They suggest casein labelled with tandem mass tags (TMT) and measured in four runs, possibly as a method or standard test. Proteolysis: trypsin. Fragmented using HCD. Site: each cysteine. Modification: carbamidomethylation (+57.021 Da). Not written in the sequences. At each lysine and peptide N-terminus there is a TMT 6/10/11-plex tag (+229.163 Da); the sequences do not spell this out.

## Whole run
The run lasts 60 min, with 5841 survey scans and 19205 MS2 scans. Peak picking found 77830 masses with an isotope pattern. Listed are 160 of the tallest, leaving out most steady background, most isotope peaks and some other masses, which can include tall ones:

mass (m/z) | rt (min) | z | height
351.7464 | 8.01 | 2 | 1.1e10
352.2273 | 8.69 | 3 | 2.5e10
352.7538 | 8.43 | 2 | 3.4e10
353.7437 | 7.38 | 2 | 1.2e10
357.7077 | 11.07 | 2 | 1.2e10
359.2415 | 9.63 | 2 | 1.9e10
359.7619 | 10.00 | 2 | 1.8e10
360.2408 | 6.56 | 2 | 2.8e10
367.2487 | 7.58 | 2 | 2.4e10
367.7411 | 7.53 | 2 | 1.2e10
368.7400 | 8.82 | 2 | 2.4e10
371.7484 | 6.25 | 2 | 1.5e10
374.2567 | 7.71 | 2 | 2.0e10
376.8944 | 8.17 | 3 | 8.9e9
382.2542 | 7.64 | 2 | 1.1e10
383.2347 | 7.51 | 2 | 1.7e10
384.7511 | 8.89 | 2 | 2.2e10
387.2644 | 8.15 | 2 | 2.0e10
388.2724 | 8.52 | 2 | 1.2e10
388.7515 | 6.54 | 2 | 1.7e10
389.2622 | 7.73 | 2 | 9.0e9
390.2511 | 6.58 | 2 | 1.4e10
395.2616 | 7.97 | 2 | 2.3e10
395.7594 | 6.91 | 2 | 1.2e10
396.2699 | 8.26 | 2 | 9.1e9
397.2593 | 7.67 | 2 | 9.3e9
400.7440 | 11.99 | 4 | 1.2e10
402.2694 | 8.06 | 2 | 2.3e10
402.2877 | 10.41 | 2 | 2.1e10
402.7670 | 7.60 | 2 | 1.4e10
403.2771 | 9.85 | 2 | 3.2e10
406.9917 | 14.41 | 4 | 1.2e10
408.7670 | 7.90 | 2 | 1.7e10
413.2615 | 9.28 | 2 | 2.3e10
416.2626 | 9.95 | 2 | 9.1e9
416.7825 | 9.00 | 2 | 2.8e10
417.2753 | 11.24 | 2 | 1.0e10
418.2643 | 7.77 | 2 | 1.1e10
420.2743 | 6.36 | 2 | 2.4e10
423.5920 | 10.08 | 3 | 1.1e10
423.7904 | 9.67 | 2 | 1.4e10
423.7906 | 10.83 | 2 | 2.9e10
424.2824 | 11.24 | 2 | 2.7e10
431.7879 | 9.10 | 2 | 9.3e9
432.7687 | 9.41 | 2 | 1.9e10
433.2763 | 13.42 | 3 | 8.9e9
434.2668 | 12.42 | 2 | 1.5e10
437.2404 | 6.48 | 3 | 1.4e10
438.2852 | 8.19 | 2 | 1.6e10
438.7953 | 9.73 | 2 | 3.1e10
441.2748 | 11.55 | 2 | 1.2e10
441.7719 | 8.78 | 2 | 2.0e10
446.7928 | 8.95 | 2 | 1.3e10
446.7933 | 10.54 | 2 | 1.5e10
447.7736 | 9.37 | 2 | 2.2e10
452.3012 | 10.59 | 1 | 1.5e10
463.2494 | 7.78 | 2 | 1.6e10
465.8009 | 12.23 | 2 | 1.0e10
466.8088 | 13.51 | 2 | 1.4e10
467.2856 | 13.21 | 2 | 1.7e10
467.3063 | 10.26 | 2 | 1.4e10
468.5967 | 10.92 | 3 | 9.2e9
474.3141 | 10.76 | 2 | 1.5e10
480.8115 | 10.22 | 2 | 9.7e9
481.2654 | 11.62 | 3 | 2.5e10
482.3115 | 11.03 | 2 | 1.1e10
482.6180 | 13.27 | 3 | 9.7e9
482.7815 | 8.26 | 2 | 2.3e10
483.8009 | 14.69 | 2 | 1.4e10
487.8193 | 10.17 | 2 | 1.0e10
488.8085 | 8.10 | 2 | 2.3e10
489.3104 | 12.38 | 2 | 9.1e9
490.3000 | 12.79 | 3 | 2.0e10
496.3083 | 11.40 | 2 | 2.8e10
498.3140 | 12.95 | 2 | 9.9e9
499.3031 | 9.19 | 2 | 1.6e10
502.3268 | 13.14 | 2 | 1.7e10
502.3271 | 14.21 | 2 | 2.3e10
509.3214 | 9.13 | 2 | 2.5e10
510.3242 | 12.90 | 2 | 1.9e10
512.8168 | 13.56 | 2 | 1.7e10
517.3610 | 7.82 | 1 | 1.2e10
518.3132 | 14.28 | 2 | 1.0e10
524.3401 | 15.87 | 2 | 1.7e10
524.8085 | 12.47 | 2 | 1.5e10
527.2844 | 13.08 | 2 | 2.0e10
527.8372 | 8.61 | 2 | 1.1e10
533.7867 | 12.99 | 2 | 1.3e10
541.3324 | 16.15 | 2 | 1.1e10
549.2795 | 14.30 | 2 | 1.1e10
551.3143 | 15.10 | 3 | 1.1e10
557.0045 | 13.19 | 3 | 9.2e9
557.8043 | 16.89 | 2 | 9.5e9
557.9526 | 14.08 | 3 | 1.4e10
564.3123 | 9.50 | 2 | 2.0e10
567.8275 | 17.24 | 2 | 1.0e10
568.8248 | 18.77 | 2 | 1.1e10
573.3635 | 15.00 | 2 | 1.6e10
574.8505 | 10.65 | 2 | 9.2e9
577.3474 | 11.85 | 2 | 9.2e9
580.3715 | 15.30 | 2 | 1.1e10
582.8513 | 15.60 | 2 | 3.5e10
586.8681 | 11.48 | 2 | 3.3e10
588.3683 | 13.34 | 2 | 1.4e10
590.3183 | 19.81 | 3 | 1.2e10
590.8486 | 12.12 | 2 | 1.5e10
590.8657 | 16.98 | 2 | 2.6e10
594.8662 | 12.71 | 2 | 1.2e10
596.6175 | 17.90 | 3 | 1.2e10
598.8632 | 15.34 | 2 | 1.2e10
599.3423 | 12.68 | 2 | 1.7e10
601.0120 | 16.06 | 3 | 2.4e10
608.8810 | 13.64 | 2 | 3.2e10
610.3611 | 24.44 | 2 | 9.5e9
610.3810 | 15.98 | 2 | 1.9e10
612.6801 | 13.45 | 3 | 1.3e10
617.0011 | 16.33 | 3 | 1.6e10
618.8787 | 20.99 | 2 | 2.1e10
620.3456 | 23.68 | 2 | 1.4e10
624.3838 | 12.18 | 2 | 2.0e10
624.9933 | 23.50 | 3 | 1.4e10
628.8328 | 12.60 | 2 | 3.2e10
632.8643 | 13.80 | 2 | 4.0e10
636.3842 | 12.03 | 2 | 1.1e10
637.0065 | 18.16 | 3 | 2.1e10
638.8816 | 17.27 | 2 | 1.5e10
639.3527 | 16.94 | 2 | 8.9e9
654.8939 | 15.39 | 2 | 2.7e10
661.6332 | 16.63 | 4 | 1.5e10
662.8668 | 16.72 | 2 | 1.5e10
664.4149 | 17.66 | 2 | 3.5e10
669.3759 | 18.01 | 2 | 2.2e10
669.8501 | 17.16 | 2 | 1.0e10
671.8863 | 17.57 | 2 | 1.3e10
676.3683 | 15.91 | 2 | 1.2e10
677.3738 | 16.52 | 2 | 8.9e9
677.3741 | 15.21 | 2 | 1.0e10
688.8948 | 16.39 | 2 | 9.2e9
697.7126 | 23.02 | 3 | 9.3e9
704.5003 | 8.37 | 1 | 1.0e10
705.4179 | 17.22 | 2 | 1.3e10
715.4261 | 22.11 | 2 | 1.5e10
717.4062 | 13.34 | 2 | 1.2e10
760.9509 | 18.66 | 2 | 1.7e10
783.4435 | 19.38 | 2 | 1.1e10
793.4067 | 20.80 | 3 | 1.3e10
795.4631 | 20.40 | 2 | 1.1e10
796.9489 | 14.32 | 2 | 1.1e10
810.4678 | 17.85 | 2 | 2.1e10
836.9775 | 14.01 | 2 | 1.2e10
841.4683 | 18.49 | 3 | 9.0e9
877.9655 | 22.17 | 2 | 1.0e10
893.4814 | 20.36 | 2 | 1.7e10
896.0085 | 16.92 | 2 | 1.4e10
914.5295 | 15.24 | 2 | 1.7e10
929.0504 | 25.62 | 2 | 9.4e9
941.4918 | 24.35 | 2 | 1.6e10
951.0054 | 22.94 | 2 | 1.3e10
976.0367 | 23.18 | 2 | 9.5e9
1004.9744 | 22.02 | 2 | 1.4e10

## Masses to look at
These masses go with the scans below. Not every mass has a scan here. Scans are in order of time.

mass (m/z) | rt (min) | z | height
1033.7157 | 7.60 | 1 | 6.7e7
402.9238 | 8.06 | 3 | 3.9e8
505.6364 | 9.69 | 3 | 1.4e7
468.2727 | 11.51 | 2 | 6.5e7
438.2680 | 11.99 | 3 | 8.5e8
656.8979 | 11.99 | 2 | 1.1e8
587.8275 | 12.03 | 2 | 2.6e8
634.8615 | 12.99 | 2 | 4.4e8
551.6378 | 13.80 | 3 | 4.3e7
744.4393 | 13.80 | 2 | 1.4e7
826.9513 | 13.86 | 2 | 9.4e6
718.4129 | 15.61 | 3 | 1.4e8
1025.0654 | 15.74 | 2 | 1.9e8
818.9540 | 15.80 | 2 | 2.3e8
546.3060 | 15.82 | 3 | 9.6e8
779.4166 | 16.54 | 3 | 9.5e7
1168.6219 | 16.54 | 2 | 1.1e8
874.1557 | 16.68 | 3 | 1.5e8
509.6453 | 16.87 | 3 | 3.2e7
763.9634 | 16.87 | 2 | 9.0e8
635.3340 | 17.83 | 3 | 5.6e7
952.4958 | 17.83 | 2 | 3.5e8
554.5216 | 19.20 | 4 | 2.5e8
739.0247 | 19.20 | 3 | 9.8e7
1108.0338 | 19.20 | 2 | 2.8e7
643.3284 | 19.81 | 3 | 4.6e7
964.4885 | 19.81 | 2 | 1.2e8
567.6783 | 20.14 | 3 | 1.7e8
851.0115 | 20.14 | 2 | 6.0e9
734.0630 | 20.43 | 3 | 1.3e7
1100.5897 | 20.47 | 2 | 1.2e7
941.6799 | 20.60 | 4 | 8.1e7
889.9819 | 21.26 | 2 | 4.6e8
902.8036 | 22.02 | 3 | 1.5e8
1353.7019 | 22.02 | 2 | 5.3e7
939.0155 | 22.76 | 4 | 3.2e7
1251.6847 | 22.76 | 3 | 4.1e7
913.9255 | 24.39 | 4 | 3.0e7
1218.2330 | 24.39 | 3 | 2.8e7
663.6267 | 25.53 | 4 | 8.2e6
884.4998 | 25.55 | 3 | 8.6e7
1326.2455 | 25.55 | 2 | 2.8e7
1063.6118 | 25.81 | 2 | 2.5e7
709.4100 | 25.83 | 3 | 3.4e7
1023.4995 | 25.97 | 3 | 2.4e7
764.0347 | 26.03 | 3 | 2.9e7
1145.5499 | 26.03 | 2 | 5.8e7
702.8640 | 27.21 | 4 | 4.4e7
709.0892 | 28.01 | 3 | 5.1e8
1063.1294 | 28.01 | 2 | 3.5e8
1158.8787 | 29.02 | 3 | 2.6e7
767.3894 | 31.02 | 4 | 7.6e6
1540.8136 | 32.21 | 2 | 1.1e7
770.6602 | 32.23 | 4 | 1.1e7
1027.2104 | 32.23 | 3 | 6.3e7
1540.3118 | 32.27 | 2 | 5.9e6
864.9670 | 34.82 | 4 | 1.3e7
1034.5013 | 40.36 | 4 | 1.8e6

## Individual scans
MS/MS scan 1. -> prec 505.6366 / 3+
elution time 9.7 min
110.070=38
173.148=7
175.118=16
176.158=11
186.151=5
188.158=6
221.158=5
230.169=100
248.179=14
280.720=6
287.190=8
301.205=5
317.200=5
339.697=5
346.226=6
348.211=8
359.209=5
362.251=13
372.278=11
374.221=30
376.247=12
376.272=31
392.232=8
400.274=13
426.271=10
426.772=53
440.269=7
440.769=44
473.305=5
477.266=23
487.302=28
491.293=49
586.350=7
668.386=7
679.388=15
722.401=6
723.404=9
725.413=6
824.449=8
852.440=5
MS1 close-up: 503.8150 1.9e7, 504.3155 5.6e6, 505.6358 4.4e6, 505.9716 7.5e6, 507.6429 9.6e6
Fragment assignments: no ion series assigned
Candidate peptides: none found

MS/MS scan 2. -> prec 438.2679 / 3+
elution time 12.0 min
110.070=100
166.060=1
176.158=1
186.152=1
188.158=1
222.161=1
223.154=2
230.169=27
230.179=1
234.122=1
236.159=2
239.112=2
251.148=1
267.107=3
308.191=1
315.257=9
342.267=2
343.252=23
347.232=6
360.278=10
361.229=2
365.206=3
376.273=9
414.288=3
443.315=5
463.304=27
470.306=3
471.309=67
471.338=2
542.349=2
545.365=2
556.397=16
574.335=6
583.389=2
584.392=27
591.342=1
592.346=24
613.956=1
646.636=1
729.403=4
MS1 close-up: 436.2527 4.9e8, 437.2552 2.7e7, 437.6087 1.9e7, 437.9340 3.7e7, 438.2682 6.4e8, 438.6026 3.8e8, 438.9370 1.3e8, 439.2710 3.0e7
Fragment assignments:
mz,ion
110.070,imm H
223.154,y2-H2O++
230.169,tag ion
239.112,internal HE-CO
251.148,internal LH
267.107,internal HE
315.257,a1
343.252,b1
361.229,b4++
365.206,y4++
376.273,y1
443.315,a2
463.304,y2
471.309,b2
556.397,a3
574.335,y3-H2O
584.392,b3
592.346,y3
729.403,y4
Candidate peptides:
1. IQLHESK (very high)

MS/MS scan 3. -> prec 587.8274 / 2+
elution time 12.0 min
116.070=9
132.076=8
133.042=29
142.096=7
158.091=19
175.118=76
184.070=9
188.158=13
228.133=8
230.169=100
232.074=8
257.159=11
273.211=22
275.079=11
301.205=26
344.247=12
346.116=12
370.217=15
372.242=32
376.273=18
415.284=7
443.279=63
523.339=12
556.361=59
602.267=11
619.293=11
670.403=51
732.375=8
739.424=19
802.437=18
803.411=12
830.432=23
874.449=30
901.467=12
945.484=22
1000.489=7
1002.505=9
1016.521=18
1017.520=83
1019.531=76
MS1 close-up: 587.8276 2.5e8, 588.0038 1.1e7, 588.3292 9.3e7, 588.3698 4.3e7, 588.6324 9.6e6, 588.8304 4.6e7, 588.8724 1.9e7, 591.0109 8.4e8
Fragment assignments:
mz,ion
133.042,imm C(cam)
158.091,y1-NH3
175.118,y1
228.133,internal LN
230.169,tag ion
232.074,internal CA
257.159,y2-NH3
273.211,a1
275.079,internal NC
301.205,b1
344.247,a2
346.116,internal NCA
372.242,b2
415.284,a3
443.279,b3
556.361,b4
602.267,y5-NH3
619.293,y5
670.403,b5
732.375,y6
802.437,a6
803.411,y7
830.432,b6
874.449,y8
901.467,b7
Candidate peptides:
1. AAALNCAVR (very high)

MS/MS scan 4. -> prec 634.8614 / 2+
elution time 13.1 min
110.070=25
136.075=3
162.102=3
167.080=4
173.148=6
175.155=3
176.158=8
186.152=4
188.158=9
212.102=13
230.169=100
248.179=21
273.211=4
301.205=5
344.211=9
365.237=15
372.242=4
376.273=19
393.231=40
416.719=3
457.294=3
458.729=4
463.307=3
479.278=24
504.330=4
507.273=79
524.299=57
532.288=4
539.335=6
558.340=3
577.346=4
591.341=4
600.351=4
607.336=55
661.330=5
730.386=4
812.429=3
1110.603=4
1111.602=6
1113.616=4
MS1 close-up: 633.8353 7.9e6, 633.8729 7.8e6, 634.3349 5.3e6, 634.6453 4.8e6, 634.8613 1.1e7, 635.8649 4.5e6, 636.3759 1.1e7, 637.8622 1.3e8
Fragment assignments:
mz,ion
136.075,imm Y
230.169,tag ion
344.211,b1
376.273,y1
457.294,b2
539.335,y2
730.386,b5
812.429,y5
Candidate peptides:
1. NIASDYK (high)

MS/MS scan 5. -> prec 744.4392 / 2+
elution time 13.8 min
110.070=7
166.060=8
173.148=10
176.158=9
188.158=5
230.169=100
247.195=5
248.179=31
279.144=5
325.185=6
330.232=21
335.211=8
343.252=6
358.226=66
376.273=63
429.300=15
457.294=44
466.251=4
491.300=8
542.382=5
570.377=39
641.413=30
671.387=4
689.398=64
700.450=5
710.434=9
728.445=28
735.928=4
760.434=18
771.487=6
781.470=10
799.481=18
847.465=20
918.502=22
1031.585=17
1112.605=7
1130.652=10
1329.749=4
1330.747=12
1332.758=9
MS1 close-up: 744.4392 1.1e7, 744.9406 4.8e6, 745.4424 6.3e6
Fragment assignments:
mz,ion
230.169,tag ion
330.232,a1
358.226,b1
376.273,y1
429.300,a2
457.294,b2
491.300,y2
542.382,a3
570.377,b3
641.413,b4
671.387,y4-H2O
689.398,y4
700.450,a5
710.434,b5-H2O
728.445,b5
735.928,precursor-NH3++
760.434,y5
771.487,a6
781.470,b6-H2O
799.481,b6
847.465,y6
918.502,y7
1031.585,y8
1112.605,b9
1130.652,y9
Candidate peptides:
1. QVLASAPTDK (very high)

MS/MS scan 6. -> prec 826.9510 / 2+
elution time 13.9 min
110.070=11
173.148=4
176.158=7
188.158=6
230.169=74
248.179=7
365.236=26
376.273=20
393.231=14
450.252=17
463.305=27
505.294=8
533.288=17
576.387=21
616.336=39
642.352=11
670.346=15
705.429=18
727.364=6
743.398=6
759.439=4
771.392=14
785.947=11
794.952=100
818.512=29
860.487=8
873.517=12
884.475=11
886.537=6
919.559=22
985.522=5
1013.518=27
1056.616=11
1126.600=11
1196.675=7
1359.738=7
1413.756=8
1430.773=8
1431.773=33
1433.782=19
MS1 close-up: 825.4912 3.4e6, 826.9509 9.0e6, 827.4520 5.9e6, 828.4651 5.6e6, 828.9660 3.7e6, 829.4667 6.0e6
Fragment assignments:
mz,ion
110.070,imm H
230.169,tag ion
365.236,a1
376.273,y1
393.231,b1
450.252,b2
463.305,y2
533.288,b3-CH4SO
576.387,y3
670.346,b4-CH4SO
705.429,y4
771.392,b5-CH4SO
794.952,precursor-CH4SO++
818.512,y5
884.475,b6-CH4SO
919.559,y6
1013.518,b7-CH4SO
1056.616,y7
1126.600,b8-CH4SO
1196.675,y9-CH4SO
Candidate peptides:
1. YGM[+15.9949]HTLEISK (very high)

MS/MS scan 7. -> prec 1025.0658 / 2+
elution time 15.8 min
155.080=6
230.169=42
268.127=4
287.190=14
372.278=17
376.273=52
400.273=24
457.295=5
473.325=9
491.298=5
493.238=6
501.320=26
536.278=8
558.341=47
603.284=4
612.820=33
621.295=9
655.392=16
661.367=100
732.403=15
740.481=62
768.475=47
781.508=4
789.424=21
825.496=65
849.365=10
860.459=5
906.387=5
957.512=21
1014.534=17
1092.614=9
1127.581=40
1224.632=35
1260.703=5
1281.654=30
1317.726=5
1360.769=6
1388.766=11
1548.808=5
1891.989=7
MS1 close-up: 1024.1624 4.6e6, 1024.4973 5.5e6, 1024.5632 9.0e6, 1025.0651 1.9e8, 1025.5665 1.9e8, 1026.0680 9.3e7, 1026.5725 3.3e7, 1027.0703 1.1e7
Fragment assignments:
mz,ion
155.080,internal GP
230.169,tag ion
268.127,internal GPP[+15.9949]
287.190,b1
372.278,a2
376.273,y1
400.273,b2
473.325,a3
491.298,y2
493.238,internal PP[+15.9949]GPAG
501.320,b3
558.341,b4
612.820,y11++
655.392,b5
661.367,y4
732.403,y5
740.481,a6
768.475,b6
789.424,y6
825.496,b7
860.459,y7
957.512,y8
1014.534,y9
1092.614,b10
1127.581,y10
1224.632,y11
1260.703,b12
1281.654,y12
1317.726,b13
1360.769,a14
1388.766,b14
1548.808,y15
Candidate peptides:
1. GLTGPIGPP[+15.9949]GPAGAP[+15.9949]GDK (moderate)

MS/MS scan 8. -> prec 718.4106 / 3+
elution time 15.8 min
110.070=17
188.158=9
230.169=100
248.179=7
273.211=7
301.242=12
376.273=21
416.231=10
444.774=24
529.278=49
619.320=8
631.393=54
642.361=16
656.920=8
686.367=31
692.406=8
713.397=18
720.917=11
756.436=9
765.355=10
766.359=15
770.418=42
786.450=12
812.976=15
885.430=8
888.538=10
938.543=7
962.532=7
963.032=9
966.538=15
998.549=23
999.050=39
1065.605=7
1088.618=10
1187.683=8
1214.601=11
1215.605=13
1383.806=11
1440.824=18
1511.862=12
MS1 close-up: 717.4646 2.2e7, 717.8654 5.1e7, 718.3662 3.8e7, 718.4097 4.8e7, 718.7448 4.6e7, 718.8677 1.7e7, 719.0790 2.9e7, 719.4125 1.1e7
Fragment assignments:
mz,ion
230.169,tag ion
376.273,y1
444.774,y6++
529.278,b3
631.393,y4
642.361,b4
692.406,y11++
713.397,b5
720.917,y12++
756.436,y13++
770.418,b6
812.976,y14++
888.538,y6
938.543,a8
966.538,b8
1065.605,b9
1088.618,y8
1187.683,y9
1383.806,y11
1440.824,y12
1511.862,y13
Candidate peptides:
1. PSDLAGPVVAETRPGTK (very high)

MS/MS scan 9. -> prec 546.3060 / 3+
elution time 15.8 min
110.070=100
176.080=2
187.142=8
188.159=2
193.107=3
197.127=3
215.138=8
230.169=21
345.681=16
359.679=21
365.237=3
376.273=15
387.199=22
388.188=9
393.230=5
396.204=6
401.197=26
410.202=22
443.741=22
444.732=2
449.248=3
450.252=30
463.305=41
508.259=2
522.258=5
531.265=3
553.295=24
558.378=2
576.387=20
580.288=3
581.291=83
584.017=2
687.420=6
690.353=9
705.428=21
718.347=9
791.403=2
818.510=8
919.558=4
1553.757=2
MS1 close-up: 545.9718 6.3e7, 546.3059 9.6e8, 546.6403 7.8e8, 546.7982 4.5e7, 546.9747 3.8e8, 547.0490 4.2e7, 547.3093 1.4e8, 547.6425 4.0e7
Compared with scan 6, the neutral mass is about 15.99 Da lighter. Shared peaks include scan 6's b1, b2, y1, y2, y3, y4, y5 and y6.
Fragment assignments:
mz,ion
110.070,imm H
187.142,internal TL-CO
197.127,internal TL-H2O
215.138,internal TL
230.169,tag ion
359.679,b4++
365.237,a1
376.273,y1
393.230,b1
401.197,b5-H2O++
410.202,b5++
450.252,b2
463.305,y2
522.258,b7-H2O++
531.265,b7++
553.295,a3
558.378,y3-H2O
576.387,y3
581.291,b3
687.420,y4-H2O
690.353,a4
705.428,y4
718.347,b4
818.510,y5
919.558,y6
Candidate peptides:
1. YGMHTLEISK (very high)

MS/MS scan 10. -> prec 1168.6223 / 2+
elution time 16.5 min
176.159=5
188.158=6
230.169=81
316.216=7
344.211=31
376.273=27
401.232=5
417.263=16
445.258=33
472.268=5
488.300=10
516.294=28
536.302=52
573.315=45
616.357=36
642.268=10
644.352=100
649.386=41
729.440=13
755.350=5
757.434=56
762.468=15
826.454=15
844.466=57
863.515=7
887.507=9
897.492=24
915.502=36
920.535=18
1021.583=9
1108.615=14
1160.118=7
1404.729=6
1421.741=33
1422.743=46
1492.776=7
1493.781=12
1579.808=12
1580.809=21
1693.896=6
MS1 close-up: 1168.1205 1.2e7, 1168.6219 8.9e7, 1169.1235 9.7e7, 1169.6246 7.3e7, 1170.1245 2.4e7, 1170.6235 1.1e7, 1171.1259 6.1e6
Fragment assignments:
mz,ion
230.169,tag ion
316.216,a1
344.211,b1
376.273,y1
417.263,a2
445.258,b2
488.300,a3
516.294,b3
536.302,y2
573.315,b4
616.357,a5
644.352,b5
649.386,y3
729.440,a6
757.434,b6
762.468,y4
826.454,b7-H2O
844.466,b7
863.515,y5
887.507,a8
897.492,b8-H2O
915.502,b8
920.535,y6
1021.583,y7
1108.615,y8
1160.118,precursor-NH3++
1421.741,y11
1422.743,y11 isotope
1492.776,y12
1493.781,y12 isotope
1579.808,y13
1580.809,y13 isotope
Candidate peptides:
1. NTAGAISAPSESTGTIICK (very high)

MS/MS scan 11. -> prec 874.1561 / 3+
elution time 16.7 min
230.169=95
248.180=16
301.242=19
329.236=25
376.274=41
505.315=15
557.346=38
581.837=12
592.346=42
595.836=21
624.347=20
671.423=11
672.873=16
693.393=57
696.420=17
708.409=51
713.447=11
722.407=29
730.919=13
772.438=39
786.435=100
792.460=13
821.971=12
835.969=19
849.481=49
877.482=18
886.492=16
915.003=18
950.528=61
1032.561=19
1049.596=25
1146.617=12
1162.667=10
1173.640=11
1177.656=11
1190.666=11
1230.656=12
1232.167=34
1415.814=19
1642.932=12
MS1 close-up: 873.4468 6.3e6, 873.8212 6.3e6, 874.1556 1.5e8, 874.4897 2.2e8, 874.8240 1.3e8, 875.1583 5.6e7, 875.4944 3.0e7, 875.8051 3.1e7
Fragment assignments:
mz,ion
230.169,tag ion
301.242,a1
329.236,b1
376.274,y1
505.315,y2
557.346,b3
592.346,y3
595.836,b9++
624.347,b10++
672.873,b11++
693.393,y4
696.420,b4-NH3
713.447,b4
722.407,b12++
786.435,b13++
792.460,y5
835.969,b14++
849.481,y6
877.482,y15++
886.492,b15++
915.003,b16++
950.528,y7
1032.561,y18++
1049.596,y8
1146.617,y20++
1162.667,a9
1173.640,b9-NH3
1177.656,y9
1190.666,b9
1230.656,b10-NH3
Candidate peptides:
1. VLDRPGPPEGPVQVTGVTSEK (very high)

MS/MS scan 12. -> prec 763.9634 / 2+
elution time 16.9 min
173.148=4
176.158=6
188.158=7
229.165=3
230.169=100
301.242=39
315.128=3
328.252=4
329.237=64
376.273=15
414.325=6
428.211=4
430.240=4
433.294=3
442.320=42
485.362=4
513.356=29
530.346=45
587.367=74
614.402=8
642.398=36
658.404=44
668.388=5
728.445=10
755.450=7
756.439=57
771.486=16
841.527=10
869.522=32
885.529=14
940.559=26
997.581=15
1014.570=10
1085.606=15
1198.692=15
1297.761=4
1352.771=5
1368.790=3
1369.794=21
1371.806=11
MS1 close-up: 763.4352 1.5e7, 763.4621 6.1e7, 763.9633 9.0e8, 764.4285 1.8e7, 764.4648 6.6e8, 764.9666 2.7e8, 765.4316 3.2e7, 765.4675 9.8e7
Fragment assignments:
mz,ion
230.169,tag ion
301.242,a1
315.128,internal AEN
329.237,b1
376.273,y1
414.325,a2
428.211,internal LAEN
433.294,y2
442.320,b2
485.362,a3
513.356,b3
530.346,y3
587.367,y4
614.402,a4
642.398,b4
658.404,y5
728.445,a5
755.450,precursor-NH3++
756.439,b5
771.486,y6
841.527,a6
869.522,b6
885.529,y7
940.559,b7
997.581,b8
1014.570,y8
1085.606,y9
1198.692,y10
Candidate peptides:
1. VLAENLAGPGK (very high)

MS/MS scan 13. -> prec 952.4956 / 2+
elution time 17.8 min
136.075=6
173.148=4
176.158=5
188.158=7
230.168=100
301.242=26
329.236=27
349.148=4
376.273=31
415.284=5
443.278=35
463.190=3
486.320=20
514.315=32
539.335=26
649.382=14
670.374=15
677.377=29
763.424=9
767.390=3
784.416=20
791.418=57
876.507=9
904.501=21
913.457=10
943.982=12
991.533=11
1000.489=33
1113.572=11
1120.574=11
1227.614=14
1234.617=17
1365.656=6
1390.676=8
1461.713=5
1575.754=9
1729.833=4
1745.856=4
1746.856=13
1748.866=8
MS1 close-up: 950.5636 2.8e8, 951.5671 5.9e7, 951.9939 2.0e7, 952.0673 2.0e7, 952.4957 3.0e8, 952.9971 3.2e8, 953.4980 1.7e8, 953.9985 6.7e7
Fragment assignments:
mz,ion
136.075,imm Y
230.168,tag ion
301.242,a1
329.236,b1
349.148,internal NAY
376.273,y1
415.284,a2
443.278,b2
463.190,internal NAYN
486.320,a3
514.315,b3
539.335,y2
649.382,a4
670.374,y3
677.377,b4
763.424,a5
767.390,y4-NH3
784.416,y4
791.418,b5
876.507,a6
904.501,b6
913.457,y5
943.982,precursor-NH3++
991.533,b7
1000.489,y6
1113.572,y7
1120.574,b8
1227.614,y8
1234.617,b9
1365.656,b10
1390.676,y9
1461.713,y10
1575.754,y11
Candidate peptides:
1. VNAYNISENMYK (very high)

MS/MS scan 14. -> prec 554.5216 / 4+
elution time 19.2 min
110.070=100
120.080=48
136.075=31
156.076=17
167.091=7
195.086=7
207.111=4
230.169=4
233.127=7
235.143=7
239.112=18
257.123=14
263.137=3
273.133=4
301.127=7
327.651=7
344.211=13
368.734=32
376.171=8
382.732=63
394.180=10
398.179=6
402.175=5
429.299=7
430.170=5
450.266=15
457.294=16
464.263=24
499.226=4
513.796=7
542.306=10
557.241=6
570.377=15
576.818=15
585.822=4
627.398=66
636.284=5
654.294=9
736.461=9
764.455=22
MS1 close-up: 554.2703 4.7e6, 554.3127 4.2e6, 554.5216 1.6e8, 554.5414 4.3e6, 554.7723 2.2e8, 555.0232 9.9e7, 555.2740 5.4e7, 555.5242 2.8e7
Fragment assignments:
mz,ion
110.070,imm H
120.080,imm F
136.075,imm Y
156.076,y1
167.091,internal GH-CO
195.086,internal GH
230.169,tag ion
235.143,internal YV-CO
239.112,y2-H2O
257.123,y2
263.137,internal YV
273.133,internal HY-CO
301.127,internal HY
327.651,y5++
344.211,b1
376.171,y3-H2O
382.732,b5++
394.180,y3
398.179,internal PYH
402.175,internal YHT
429.299,a2
457.294,b2
464.263,b6++
499.226,internal PYHT
513.796,b7++
542.306,b8++
557.241,y4
570.377,b3
576.818,b9-H2O++
585.822,b9++
627.398,b4
636.284,y5-H2O
654.294,y5
736.461,a5
764.455,b5
Candidate peptides:
1. NILGHYVGSFEDPYHTH (very high)

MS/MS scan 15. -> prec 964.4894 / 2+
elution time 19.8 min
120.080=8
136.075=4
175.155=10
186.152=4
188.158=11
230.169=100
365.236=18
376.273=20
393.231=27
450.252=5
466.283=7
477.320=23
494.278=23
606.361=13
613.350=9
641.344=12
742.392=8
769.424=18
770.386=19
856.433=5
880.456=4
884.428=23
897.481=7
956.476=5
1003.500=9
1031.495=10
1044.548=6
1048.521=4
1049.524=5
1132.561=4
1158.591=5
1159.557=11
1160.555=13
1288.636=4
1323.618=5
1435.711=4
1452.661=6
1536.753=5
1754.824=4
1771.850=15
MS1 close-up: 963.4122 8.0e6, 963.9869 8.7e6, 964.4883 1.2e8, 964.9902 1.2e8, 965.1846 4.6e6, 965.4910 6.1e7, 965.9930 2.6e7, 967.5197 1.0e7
Fragment assignments:
mz,ion
120.080,imm F
136.075,imm Y
230.169,tag ion
365.236,a1
376.273,y1
393.231,b1
466.283,a2
477.320,y2
494.278,b2
606.361,y3
613.350,a3
641.344,b3
742.392,a4
769.424,y4
770.386,b4
856.433,a5
880.456,y5-NH3
884.428,b5
897.481,y5
1003.500,a6
1031.495,b6
1044.548,y6
1158.591,y7
1159.557,b7
1160.555,b7 isotope
Candidate peptides:
1. YTFENFQYETK (very high)

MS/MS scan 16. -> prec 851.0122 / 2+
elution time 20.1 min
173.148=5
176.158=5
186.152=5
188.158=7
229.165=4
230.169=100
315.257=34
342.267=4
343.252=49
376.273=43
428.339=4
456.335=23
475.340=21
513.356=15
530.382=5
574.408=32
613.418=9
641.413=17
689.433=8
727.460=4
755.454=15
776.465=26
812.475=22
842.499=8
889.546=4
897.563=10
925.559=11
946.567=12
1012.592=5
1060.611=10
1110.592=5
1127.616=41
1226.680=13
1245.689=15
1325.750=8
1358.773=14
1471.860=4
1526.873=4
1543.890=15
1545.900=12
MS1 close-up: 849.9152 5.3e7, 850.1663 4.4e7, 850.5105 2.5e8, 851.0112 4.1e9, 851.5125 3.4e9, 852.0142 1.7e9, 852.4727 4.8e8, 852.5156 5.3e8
Fragment assignments:
mz,ion
230.169,tag ion
315.257,a1
343.252,b1
376.273,y1
428.339,a2
456.335,b2
475.340,y2
513.356,b3
574.408,y3
613.418,a4
641.413,b4
689.433,y4
727.460,a5
755.454,b5
776.465,y5
812.475,b6
842.499,precursor-NH3++
889.546,y6
897.563,a7
925.559,b7
946.567,y7
1012.592,b8
1060.611,y8
1110.592,b9-NH3
1127.616,b9
1226.680,b10
1245.689,y10
1325.750,b11
1358.773,y11
Candidate peptides:
1. ILGQNGISDVVK (very high)

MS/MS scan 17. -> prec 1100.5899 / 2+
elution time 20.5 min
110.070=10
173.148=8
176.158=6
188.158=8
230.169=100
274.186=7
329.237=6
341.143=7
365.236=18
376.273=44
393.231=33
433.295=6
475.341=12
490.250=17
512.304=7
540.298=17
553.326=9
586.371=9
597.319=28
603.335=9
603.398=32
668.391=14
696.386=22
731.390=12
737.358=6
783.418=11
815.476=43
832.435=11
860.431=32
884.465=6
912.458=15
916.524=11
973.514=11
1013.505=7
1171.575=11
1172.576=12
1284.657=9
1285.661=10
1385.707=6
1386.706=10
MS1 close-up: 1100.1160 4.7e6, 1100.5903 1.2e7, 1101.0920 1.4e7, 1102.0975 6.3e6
Fragment assignments:
mz,ion
230.169,tag ion
341.143,internal PDQ
365.236,a1
376.273,y1
393.231,b1
475.341,y2
512.304,a2
540.298,b2
586.371,y3-NH3
597.319,b3
603.398,y3
668.391,a4
696.386,b4
783.418,b5
815.476,y5
884.465,a6
912.458,b6
916.524,y6
1013.505,b7
1171.575,b9
1172.576,b9 isotope
1284.657,b10
1285.661,b10 isotope
1385.707,b11
Candidate peptides:
1. YFGVSETTGLTPDQVK (very high)

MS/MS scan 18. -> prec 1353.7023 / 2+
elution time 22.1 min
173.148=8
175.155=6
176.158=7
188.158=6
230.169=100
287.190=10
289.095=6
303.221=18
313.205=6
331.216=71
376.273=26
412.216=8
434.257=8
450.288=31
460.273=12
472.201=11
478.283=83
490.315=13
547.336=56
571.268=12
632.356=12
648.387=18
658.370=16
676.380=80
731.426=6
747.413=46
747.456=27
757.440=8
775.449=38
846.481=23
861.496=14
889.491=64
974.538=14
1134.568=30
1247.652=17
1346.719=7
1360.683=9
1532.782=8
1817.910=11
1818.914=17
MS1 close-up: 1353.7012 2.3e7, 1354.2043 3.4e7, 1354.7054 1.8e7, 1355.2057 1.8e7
Fragment assignments:
mz,ion
230.169,tag ion
289.095,internal CQ
303.221,a1
331.216,b1
376.273,y1
412.216,internal PTVN
450.288,a2
460.273,b2-H2O
472.201,internal PSTGE
478.283,b2
490.315,y2
547.336,y3
571.268,internal PSTGEV
648.387,a4
658.370,b4-H2O
676.380,b4
747.413,y5
747.456,a5
757.440,b5-H2O
775.449,b5
846.481,y6
861.496,a6
889.491,b6
974.538,y7
1134.568,y8
1247.652,y9
1346.719,y10
1360.683,b11
1532.782,y12
1817.910,y15
1818.914,y15 isotope
Candidate peptides:
1. TFPTVNPSTGEVICQVAEGNK (very high)

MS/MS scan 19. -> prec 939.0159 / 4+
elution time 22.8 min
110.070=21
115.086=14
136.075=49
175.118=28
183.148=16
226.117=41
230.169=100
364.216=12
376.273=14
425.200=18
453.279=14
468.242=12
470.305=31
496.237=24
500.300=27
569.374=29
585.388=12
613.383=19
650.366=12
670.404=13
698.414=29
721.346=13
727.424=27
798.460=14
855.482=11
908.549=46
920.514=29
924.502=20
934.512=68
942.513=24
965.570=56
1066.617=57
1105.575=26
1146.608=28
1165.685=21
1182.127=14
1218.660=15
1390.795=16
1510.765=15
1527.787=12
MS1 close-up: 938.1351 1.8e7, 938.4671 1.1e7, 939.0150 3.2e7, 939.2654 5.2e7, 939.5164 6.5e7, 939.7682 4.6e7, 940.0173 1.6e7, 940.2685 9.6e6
Fragment assignments:
mz,ion
136.075,imm Y
175.118,y1
226.117,internal PQ
230.169,tag ion
425.200,internal PPTE
453.279,y4-NH3
470.305,y4
496.237,internal PPTEA
500.300,b3
569.374,y5
585.388,a4
613.383,b4
650.366,internal YEK
670.404,b5
698.414,y6
727.424,b6
798.460,b7
855.482,b8
908.549,y8
924.502,b9-H2O
934.512,b14++
942.513,b9
965.570,y9
1066.617,y10
1105.575,b10
1146.608,b18++
1165.685,y11
1182.127,b19++
1218.660,b11
1390.795,y13
1510.765,b13
Candidate peptides:
1. GVNIGGAGSYIYEKPPTEAPQVTGPIEVPVVR (very high)

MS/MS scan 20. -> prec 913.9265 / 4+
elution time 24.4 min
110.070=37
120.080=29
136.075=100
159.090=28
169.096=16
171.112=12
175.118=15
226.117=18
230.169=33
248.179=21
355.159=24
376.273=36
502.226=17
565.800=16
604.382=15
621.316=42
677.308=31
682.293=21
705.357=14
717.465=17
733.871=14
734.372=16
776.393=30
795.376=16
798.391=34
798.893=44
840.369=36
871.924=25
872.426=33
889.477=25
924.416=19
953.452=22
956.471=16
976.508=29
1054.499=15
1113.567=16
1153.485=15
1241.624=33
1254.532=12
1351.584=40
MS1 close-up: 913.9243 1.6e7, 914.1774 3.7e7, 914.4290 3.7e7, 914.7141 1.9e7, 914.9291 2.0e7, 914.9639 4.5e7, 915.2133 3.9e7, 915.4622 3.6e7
Fragment assignments:
mz,ion
110.070,imm H
120.080,imm F
136.075,imm Y
169.096,internal PA
175.118,y1
226.117,internal QP
230.169,tag ion
355.159,internal PQE
502.226,internal PQEF
621.316,b9++
682.293,y5
705.357,b4
733.871,b11++
734.372,b11++ isotope
776.393,b5
795.376,y6
798.391,b12++
798.893,b12++ isotope
871.924,b13++
872.426,b13++ isotope
889.477,b6
924.416,y7
976.508,b7
1113.567,b8
1153.485,y9
1241.624,b9
1254.532,y10
1351.584,y11
Candidate peptides:
1. LCMAALSHQPQEFPAYVEPTNDEICEAFR (very high)

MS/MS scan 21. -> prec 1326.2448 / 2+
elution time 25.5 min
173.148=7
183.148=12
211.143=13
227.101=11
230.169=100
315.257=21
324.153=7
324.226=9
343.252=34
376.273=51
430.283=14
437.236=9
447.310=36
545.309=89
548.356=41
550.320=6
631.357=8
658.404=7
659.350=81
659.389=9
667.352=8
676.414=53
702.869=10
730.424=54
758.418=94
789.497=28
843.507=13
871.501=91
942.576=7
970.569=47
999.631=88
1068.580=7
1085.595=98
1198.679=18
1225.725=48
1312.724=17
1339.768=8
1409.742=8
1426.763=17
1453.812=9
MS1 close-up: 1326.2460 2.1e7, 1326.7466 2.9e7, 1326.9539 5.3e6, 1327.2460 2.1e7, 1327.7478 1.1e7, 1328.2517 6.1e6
Fragment assignments:
mz,ion
183.148,internal PL-CO
211.143,internal PL
227.101,internal PE
230.169,tag ion
315.257,a1
324.153,internal PEP
324.226,internal PLI
343.252,b1
376.273,y1
430.283,b2
437.236,internal PEPL
447.310,y2
545.309,b3
548.356,y3
550.320,internal PEPLI
631.357,a4
658.404,y4-H2O
659.350,b4
659.389,y4-NH3
676.414,y4
730.424,a5
758.418,b5
789.497,y5
843.507,a6
871.501,b6
942.576,a7
970.569,b7
999.631,y7
1085.595,b8
1198.679,b9
1225.725,y9
1312.724,b10
1339.768,y10
1409.742,b11-NH3
1426.763,b11
1453.812,y11
Candidate peptides:
1. ISDNVLVDINNPEPLIQTAK (very high)

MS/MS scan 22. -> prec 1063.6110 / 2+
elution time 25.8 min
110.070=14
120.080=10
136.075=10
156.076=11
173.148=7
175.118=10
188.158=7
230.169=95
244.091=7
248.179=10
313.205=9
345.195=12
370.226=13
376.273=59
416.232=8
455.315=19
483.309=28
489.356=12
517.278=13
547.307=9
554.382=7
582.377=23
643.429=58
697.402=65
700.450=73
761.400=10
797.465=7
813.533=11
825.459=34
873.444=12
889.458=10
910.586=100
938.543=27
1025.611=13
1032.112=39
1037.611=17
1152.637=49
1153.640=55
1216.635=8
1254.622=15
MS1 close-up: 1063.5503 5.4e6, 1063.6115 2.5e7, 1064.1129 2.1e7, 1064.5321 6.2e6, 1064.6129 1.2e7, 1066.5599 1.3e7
Fragment assignments:
mz,ion
230.169,tag ion
370.226,b2-CH4SO
376.273,y1
483.309,b3-CH4SO
489.356,y2
547.307,b3
582.377,b4-CH4SO
643.429,y4
697.402,b5-CH4SO
700.450,y5
761.400,b5
813.533,y6
825.459,b6-CH4SO
889.458,b6
910.586,y7
938.543,b7-CH4SO
1025.611,y8
1037.611,b8-CH4SO
1152.637,b9-CH4SO
1153.640,b9-CH4SO isotope
1216.635,b9
Candidate peptides:
1. M[+15.9949]GLVDQLVDPLGPGIK (very high)

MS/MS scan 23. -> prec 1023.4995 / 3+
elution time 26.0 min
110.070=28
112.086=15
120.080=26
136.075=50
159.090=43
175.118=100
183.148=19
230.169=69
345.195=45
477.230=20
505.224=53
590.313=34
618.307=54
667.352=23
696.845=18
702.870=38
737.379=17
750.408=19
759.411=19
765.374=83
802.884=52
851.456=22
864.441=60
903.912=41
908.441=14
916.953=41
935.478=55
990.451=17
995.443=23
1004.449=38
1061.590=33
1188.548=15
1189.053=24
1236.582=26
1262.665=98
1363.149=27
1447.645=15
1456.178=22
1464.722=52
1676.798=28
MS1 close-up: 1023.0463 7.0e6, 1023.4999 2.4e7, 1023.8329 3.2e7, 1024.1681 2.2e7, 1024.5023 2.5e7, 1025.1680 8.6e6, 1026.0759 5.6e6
Fragment assignments:
mz,ion
112.086,imm R-NH3
120.080,imm F
136.075,imm Y
159.090,imm W
175.118,y1
230.169,tag ion
345.195,b1
477.230,a2
505.224,b2
590.313,a3
618.307,b3
696.845,b9++
737.379,a4
750.408,y6
765.374,b4
802.884,b11++
851.456,y7
864.441,b5
903.912,b13++
908.441,y17-NH3++
916.953,y17++
935.478,b6
995.443,b16-H2O++
1004.449,b16++
1061.590,y9
1188.548,b20++
1189.053,b20++ isotope
1236.582,b8
1262.665,y12
1464.722,y14
1676.798,y16
Candidate peptides:
1. DCIFVAWDRPDSDGGSPITGYLIER (very high)

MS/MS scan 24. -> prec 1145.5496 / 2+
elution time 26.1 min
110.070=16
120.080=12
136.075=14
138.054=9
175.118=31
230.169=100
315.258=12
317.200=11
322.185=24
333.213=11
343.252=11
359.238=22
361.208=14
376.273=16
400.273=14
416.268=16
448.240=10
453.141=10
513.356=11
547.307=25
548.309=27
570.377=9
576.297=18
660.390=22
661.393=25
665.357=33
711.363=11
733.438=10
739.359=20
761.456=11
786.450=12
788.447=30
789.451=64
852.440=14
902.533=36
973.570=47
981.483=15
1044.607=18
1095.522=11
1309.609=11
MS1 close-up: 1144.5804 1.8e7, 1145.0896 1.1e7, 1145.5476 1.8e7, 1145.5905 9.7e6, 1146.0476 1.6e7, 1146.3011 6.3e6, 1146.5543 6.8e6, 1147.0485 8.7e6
Fragment assignments:
mz,ion
120.080,imm F
136.075,imm Y
175.118,y1
230.169,tag ion
322.185,y2
333.213,a1
361.208,b1
448.240,b2
576.297,b3
665.357,y5
711.363,a4
739.359,b4
852.440,b5
981.483,b6
1095.522,b7
1309.609,y11
Candidate peptides:
1. MSQYLENMNIGDTIEFR (very high)

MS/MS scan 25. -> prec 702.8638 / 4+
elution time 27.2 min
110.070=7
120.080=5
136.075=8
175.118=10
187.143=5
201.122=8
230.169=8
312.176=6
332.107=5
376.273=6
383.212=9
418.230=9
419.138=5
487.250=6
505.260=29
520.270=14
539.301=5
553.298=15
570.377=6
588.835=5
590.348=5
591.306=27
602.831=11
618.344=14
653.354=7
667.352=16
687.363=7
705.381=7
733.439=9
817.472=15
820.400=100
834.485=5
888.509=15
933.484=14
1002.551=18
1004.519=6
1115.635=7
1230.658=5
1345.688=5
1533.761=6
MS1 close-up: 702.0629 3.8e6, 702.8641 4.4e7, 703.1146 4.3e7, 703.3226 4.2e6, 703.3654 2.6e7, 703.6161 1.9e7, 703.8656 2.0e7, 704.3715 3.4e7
Fragment assignments:
mz,ion
110.070,imm H
175.118,y1
201.122,internal SI
230.169,tag ion
312.176,y2
332.107,internal TDD
383.212,y3
418.230,b2
419.138,internal STDD
487.250,b3-H2O
505.260,b3
520.270,y4
590.348,a4
591.306,y5
618.344,b4
687.363,b5-H2O
705.381,b5
817.472,y7
820.400,b6
888.509,y8
933.484,b7
1002.551,y9
1004.519,b8
1115.635,y10
1230.658,y11
1345.688,y12
1533.761,y14
Candidate peptides:
1. GMSISDLAGTLSTDDLNALIAHAHR (very high)

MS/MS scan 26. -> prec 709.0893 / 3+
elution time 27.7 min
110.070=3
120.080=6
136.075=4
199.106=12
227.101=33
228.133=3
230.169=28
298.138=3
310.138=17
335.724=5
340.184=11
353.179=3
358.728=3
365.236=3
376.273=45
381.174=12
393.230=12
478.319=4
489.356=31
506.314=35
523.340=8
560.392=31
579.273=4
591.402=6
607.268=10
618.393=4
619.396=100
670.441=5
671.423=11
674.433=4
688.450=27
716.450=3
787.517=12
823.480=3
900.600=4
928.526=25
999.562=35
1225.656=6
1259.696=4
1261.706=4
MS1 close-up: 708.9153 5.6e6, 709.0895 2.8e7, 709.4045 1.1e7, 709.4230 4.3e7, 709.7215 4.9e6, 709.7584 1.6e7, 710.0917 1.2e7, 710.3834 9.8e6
Fragment assignments:
mz,ion
136.075,imm Y
199.106,internal PE-CO
227.101,internal PE
228.133,internal VQ
230.169,tag ion
298.138,internal APE
310.138,internal PPD
340.184,internal PEL
365.236,a1
376.273,y1
381.174,internal PPDA
393.230,b1
478.319,a2
489.356,y2
506.314,b2
560.392,y3
591.402,a3
607.268,internal PPDAPE
619.396,b3
670.441,y4-H2O
671.423,y4-NH3
688.450,y4
716.450,b4
787.517,y5
900.600,y6
928.526,b6
999.562,b7
1225.656,b9
Candidate peptides:
1. YLLPPDAPELVQAIK (very high)

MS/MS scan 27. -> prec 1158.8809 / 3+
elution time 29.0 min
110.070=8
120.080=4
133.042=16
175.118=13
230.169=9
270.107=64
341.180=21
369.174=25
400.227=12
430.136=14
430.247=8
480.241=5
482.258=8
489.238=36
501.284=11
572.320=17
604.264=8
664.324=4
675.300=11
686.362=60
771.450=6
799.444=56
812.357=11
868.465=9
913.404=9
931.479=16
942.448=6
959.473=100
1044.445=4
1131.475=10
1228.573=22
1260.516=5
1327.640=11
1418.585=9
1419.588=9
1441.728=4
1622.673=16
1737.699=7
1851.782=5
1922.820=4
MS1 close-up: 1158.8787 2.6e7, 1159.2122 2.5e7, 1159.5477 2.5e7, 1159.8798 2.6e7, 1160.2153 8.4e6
Fragment assignments:
mz,ion
110.070,imm H
120.080,imm F
133.042,imm C(cam)
175.118,y1
230.169,tag ion
270.107,internal PGD
369.174,internal PGDV
430.136,internal CPGD
430.247,b2
482.258,internal PGDVI
489.238,y4
501.284,b3
572.320,b4
604.264,y5
675.300,y6
686.362,b5
771.450,a6
799.444,b6
812.357,y7
913.404,y8
931.479,a7
942.448,b7-NH3
959.473,b7
1044.445,y9
1131.475,y10
1228.573,b10
1260.516,y11
1327.640,b11
1418.585,y13
1419.588,y13 isotope
1622.673,y15
1737.699,y16
Candidate peptides:
1. AEAANLCPGDVILAIDGFGTESMTHADAQDR (very high)

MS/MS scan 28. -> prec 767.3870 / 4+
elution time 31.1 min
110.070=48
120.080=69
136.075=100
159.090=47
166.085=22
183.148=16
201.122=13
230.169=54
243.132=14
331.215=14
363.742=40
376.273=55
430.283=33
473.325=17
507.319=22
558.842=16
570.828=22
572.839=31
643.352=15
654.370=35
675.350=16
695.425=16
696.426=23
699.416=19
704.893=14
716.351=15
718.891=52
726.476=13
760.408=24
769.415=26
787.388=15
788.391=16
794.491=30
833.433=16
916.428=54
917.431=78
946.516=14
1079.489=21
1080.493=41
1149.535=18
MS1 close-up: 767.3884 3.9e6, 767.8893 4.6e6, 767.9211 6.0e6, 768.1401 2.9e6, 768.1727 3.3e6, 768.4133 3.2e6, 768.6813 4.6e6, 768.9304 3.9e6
Fragment assignments:
mz,ion
110.070,imm H
120.080,imm F
136.075,imm Y
159.090,imm W
166.085,y1
230.169,tag ion
507.319,b5++
572.839,b6++
654.370,b7++
699.416,y6
718.891,b8++
760.408,b9-H2O++
769.415,b9++
Candidate peptides:
1. LKPESMYETWEDDLDGIHIVAF (moderate)

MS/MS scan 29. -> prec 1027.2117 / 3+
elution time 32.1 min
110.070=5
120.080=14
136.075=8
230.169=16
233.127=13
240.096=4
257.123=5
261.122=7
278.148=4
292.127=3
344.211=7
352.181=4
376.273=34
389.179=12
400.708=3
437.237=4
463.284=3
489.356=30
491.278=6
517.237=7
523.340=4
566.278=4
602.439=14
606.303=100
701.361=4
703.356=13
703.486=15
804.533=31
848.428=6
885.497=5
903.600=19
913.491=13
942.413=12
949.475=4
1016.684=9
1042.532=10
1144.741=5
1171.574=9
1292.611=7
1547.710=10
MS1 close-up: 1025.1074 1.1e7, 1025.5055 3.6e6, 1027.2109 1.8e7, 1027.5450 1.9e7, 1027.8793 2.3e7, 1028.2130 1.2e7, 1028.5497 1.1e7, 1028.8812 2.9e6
Fragment assignments:
mz,ion
120.080,imm F
136.075,imm Y
230.169,tag ion
233.127,internal PY-CO
257.123,internal QQ
261.122,internal PY
292.127,internal YQ
344.211,b1
376.273,y1
389.179,internal PYQ
437.237,internal PPIE
463.284,a2
489.356,y2
491.278,b2
517.237,internal PYQQ
566.278,internal PPIEE
602.439,y3
606.303,b3
703.356,b4
703.486,y4
804.533,y5
885.497,a6
903.600,y6
913.491,b6
1016.684,y7
1042.532,b7
1144.741,y8
1171.574,b8
1547.710,b11
Candidate peptides:
1. NFDPPIEEFNDPYQQLVTTLIK (very high)

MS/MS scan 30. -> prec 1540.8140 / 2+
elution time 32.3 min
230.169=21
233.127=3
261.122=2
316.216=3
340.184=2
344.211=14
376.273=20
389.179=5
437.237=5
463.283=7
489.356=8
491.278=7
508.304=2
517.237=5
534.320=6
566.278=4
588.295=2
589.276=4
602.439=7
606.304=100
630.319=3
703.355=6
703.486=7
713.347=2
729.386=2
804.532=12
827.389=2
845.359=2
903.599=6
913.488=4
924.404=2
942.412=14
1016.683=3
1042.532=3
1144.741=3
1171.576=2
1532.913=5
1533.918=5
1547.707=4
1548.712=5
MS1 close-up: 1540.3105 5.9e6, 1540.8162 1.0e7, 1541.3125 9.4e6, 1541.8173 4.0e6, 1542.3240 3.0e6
Fragment assignments:
mz,ion
230.169,tag ion
233.127,internal PY-CO
261.122,internal PY
316.216,a1
340.184,internal PIE
344.211,b1
376.273,y1
389.179,internal PYQ
437.237,internal PPIE
463.283,a2
489.356,y2
491.278,b2
517.237,internal PYQQ
566.278,internal PPIEE
588.295,b3-H2O
589.276,b3-NH3
602.439,y3
606.304,b3
630.319,internal PYQQL
703.355,b4
703.486,y4
713.347,internal PPIEEF
729.386,internal PYQQLV
804.532,y5
903.599,y6
913.488,b6
1016.683,y7
1042.532,b7
1144.741,y8
1171.576,b8
1532.913,y11
1533.918,y11 isotope
1547.707,b11
1548.712,b11 isotope
Candidate peptides:
1. NFDPPIEEFNDPYQQLVTTLIK selected as M+1 (very high)

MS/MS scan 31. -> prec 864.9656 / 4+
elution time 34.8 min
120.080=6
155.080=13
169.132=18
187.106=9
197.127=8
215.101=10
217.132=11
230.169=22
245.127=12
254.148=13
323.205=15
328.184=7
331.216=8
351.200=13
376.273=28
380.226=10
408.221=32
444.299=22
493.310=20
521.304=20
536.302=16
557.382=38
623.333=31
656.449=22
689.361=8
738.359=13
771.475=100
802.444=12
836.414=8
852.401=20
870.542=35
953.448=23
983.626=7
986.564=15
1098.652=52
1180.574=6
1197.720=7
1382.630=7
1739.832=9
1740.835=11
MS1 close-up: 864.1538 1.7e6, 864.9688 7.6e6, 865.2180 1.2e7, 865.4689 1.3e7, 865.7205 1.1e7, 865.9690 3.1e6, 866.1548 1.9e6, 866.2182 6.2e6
Fragment assignments:
mz,ion
120.080,imm F
155.080,internal PG
169.132,internal VP-CO
187.106,internal VD-CO
197.127,internal VP
215.101,internal VD
217.132,internal PF-CO
230.169,tag ion
245.127,internal PF
254.148,internal VPG
328.184,internal IVD
331.216,b1
351.200,internal VPGP
376.273,y1
408.221,internal PGPVG
444.299,b2
521.304,internal PGPVGI
536.302,y2
557.382,b3
623.333,y3
656.449,b4
738.359,y4
771.475,b5
852.401,y5
870.542,b6
953.448,y6
983.626,b7
1098.652,b8
1180.574,y8
1197.720,b9
1382.630,y10
1739.832,y13
1740.835,y13 isotope
Candidate peptides:
1. TIIVDVLDVPGPVGIPFLSDNLTNDSCK (very high)

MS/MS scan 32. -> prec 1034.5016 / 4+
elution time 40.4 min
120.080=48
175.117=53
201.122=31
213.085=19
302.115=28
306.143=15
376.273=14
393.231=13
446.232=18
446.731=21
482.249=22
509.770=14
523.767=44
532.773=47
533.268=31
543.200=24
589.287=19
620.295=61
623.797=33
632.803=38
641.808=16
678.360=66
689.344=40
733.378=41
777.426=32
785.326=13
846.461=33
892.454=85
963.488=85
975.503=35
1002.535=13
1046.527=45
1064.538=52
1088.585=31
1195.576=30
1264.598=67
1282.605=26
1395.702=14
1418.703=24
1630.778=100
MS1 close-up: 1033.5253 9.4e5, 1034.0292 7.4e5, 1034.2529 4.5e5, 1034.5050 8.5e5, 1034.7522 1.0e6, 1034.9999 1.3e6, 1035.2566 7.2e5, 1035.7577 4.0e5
Fragment assignments:
mz,ion
120.080,imm F
175.117,y1
201.122,internal SI
213.085,internal PD
306.143,internal TGF
393.231,b1
446.232,y4
533.268,y5
543.200,internal PDTND
620.295,y6
678.360,b4
733.378,y7
777.426,b5
846.461,y8
892.454,b6
963.488,b7
975.503,y9
1046.527,b8-H2O
1064.538,b8
1088.585,y10
1195.576,b9
1264.598,b10-H2O
1282.605,b10
1395.702,b11
1418.703,y13
1630.778,y15
Candidate peptides:
1. YLGDVDATMSILDISMMTGFIPDTNDLELLSSGVDR selected as M+1 (very high)

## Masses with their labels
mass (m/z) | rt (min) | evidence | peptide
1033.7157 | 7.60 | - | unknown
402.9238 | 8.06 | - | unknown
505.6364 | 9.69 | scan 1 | unknown
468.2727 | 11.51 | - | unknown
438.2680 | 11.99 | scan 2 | IQLHESK
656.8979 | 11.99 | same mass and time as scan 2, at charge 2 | IQLHESK
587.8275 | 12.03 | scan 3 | AAALNCAVR
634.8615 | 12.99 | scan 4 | NIASDYK
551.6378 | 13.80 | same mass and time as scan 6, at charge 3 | YGM[+15.9949]HTLEISK
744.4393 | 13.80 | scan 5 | QVLASAPTDK
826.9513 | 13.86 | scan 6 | YGM[+15.9949]HTLEISK
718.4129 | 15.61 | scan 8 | PSDLAGPVVAETRPGTK
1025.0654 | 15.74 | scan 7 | GLTGPIGPP[+15.9949]GPAGAP[+15.9949]GDK (uncertain)
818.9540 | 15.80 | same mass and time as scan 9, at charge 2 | YGMHTLEISK
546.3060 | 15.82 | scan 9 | YGMHTLEISK
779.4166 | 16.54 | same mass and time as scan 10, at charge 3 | NTAGAISAPSESTGTIICK
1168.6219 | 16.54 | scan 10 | NTAGAISAPSESTGTIICK
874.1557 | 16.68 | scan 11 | VLDRPGPPEGPVQVTGVTSEK
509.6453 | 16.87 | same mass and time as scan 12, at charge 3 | VLAENLAGPGK
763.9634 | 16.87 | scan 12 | VLAENLAGPGK
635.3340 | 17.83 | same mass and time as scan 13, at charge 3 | VNAYNISENMYK
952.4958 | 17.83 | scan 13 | VNAYNISENMYK
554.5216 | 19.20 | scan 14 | NILGHYVGSFEDPYHTH
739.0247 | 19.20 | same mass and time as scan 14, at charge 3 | NILGHYVGSFEDPYHTH
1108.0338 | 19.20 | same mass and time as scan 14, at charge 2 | NILGHYVGSFEDPYHTH
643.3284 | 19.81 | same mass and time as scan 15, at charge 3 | YTFENFQYETK
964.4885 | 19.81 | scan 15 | YTFENFQYETK
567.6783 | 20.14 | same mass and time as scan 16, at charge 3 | ILGQNGISDVVK
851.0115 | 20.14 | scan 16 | ILGQNGISDVVK
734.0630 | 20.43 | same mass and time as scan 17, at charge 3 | YFGVSETTGLTPDQVK
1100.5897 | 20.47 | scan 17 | YFGVSETTGLTPDQVK
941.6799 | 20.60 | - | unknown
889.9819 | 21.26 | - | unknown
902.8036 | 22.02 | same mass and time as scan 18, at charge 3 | TFPTVNPSTGEVICQVAEGNK
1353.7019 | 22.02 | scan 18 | TFPTVNPSTGEVICQVAEGNK
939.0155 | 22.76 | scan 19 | GVNIGGAGSYIYEKPPTEAPQVTGPIEVPVVR
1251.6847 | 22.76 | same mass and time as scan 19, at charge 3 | GVNIGGAGSYIYEKPPTEAPQVTGPIEVPVVR
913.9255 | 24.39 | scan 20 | LCMAALSHQPQEFPAYVEPTNDEICEAFR
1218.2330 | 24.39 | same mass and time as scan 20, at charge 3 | LCMAALSHQPQEFPAYVEPTNDEICEAFR
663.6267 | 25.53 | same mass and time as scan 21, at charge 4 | ISDNVLVDINNPEPLIQTAK
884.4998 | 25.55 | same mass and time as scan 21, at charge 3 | ISDNVLVDINNPEPLIQTAK
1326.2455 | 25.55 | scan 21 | ISDNVLVDINNPEPLIQTAK
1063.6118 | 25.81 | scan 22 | M[+15.9949]GLVDQLVDPLGPGIK
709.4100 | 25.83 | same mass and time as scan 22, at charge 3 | M[+15.9949]GLVDQLVDPLGPGIK
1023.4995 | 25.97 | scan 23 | DCIFVAWDRPDSDGGSPITGYLIER
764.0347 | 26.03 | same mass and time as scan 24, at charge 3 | MSQYLENMNIGDTIEFR
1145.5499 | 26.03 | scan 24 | MSQYLENMNIGDTIEFR
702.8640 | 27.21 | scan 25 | GMSISDLAGTLSTDDLNALIAHAHR
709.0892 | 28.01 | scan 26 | YLLPPDAPELVQAIK
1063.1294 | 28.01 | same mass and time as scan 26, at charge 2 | YLLPPDAPELVQAIK
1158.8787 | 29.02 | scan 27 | AEAANLCPGDVILAIDGFGTESMTHADAQDR
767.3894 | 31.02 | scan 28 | LKPESMYETWEDDLDGIHIVAF (uncertain)
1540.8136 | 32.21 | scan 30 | NFDPPIEEFNDPYQQLVTTLIK selected as M+1
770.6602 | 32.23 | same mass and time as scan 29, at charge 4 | NFDPPIEEFNDPYQQLVTTLIK
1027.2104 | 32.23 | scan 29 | NFDPPIEEFNDPYQQLVTTLIK
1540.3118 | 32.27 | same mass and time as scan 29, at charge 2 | NFDPPIEEFNDPYQQLVTTLIK
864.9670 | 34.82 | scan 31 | TIIVDVLDVPGPVGIPFLSDNLTNDSCK
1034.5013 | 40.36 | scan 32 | YLGDVDATMSILDISMMTGFIPDTNDLELLSSGVDR selected as M+1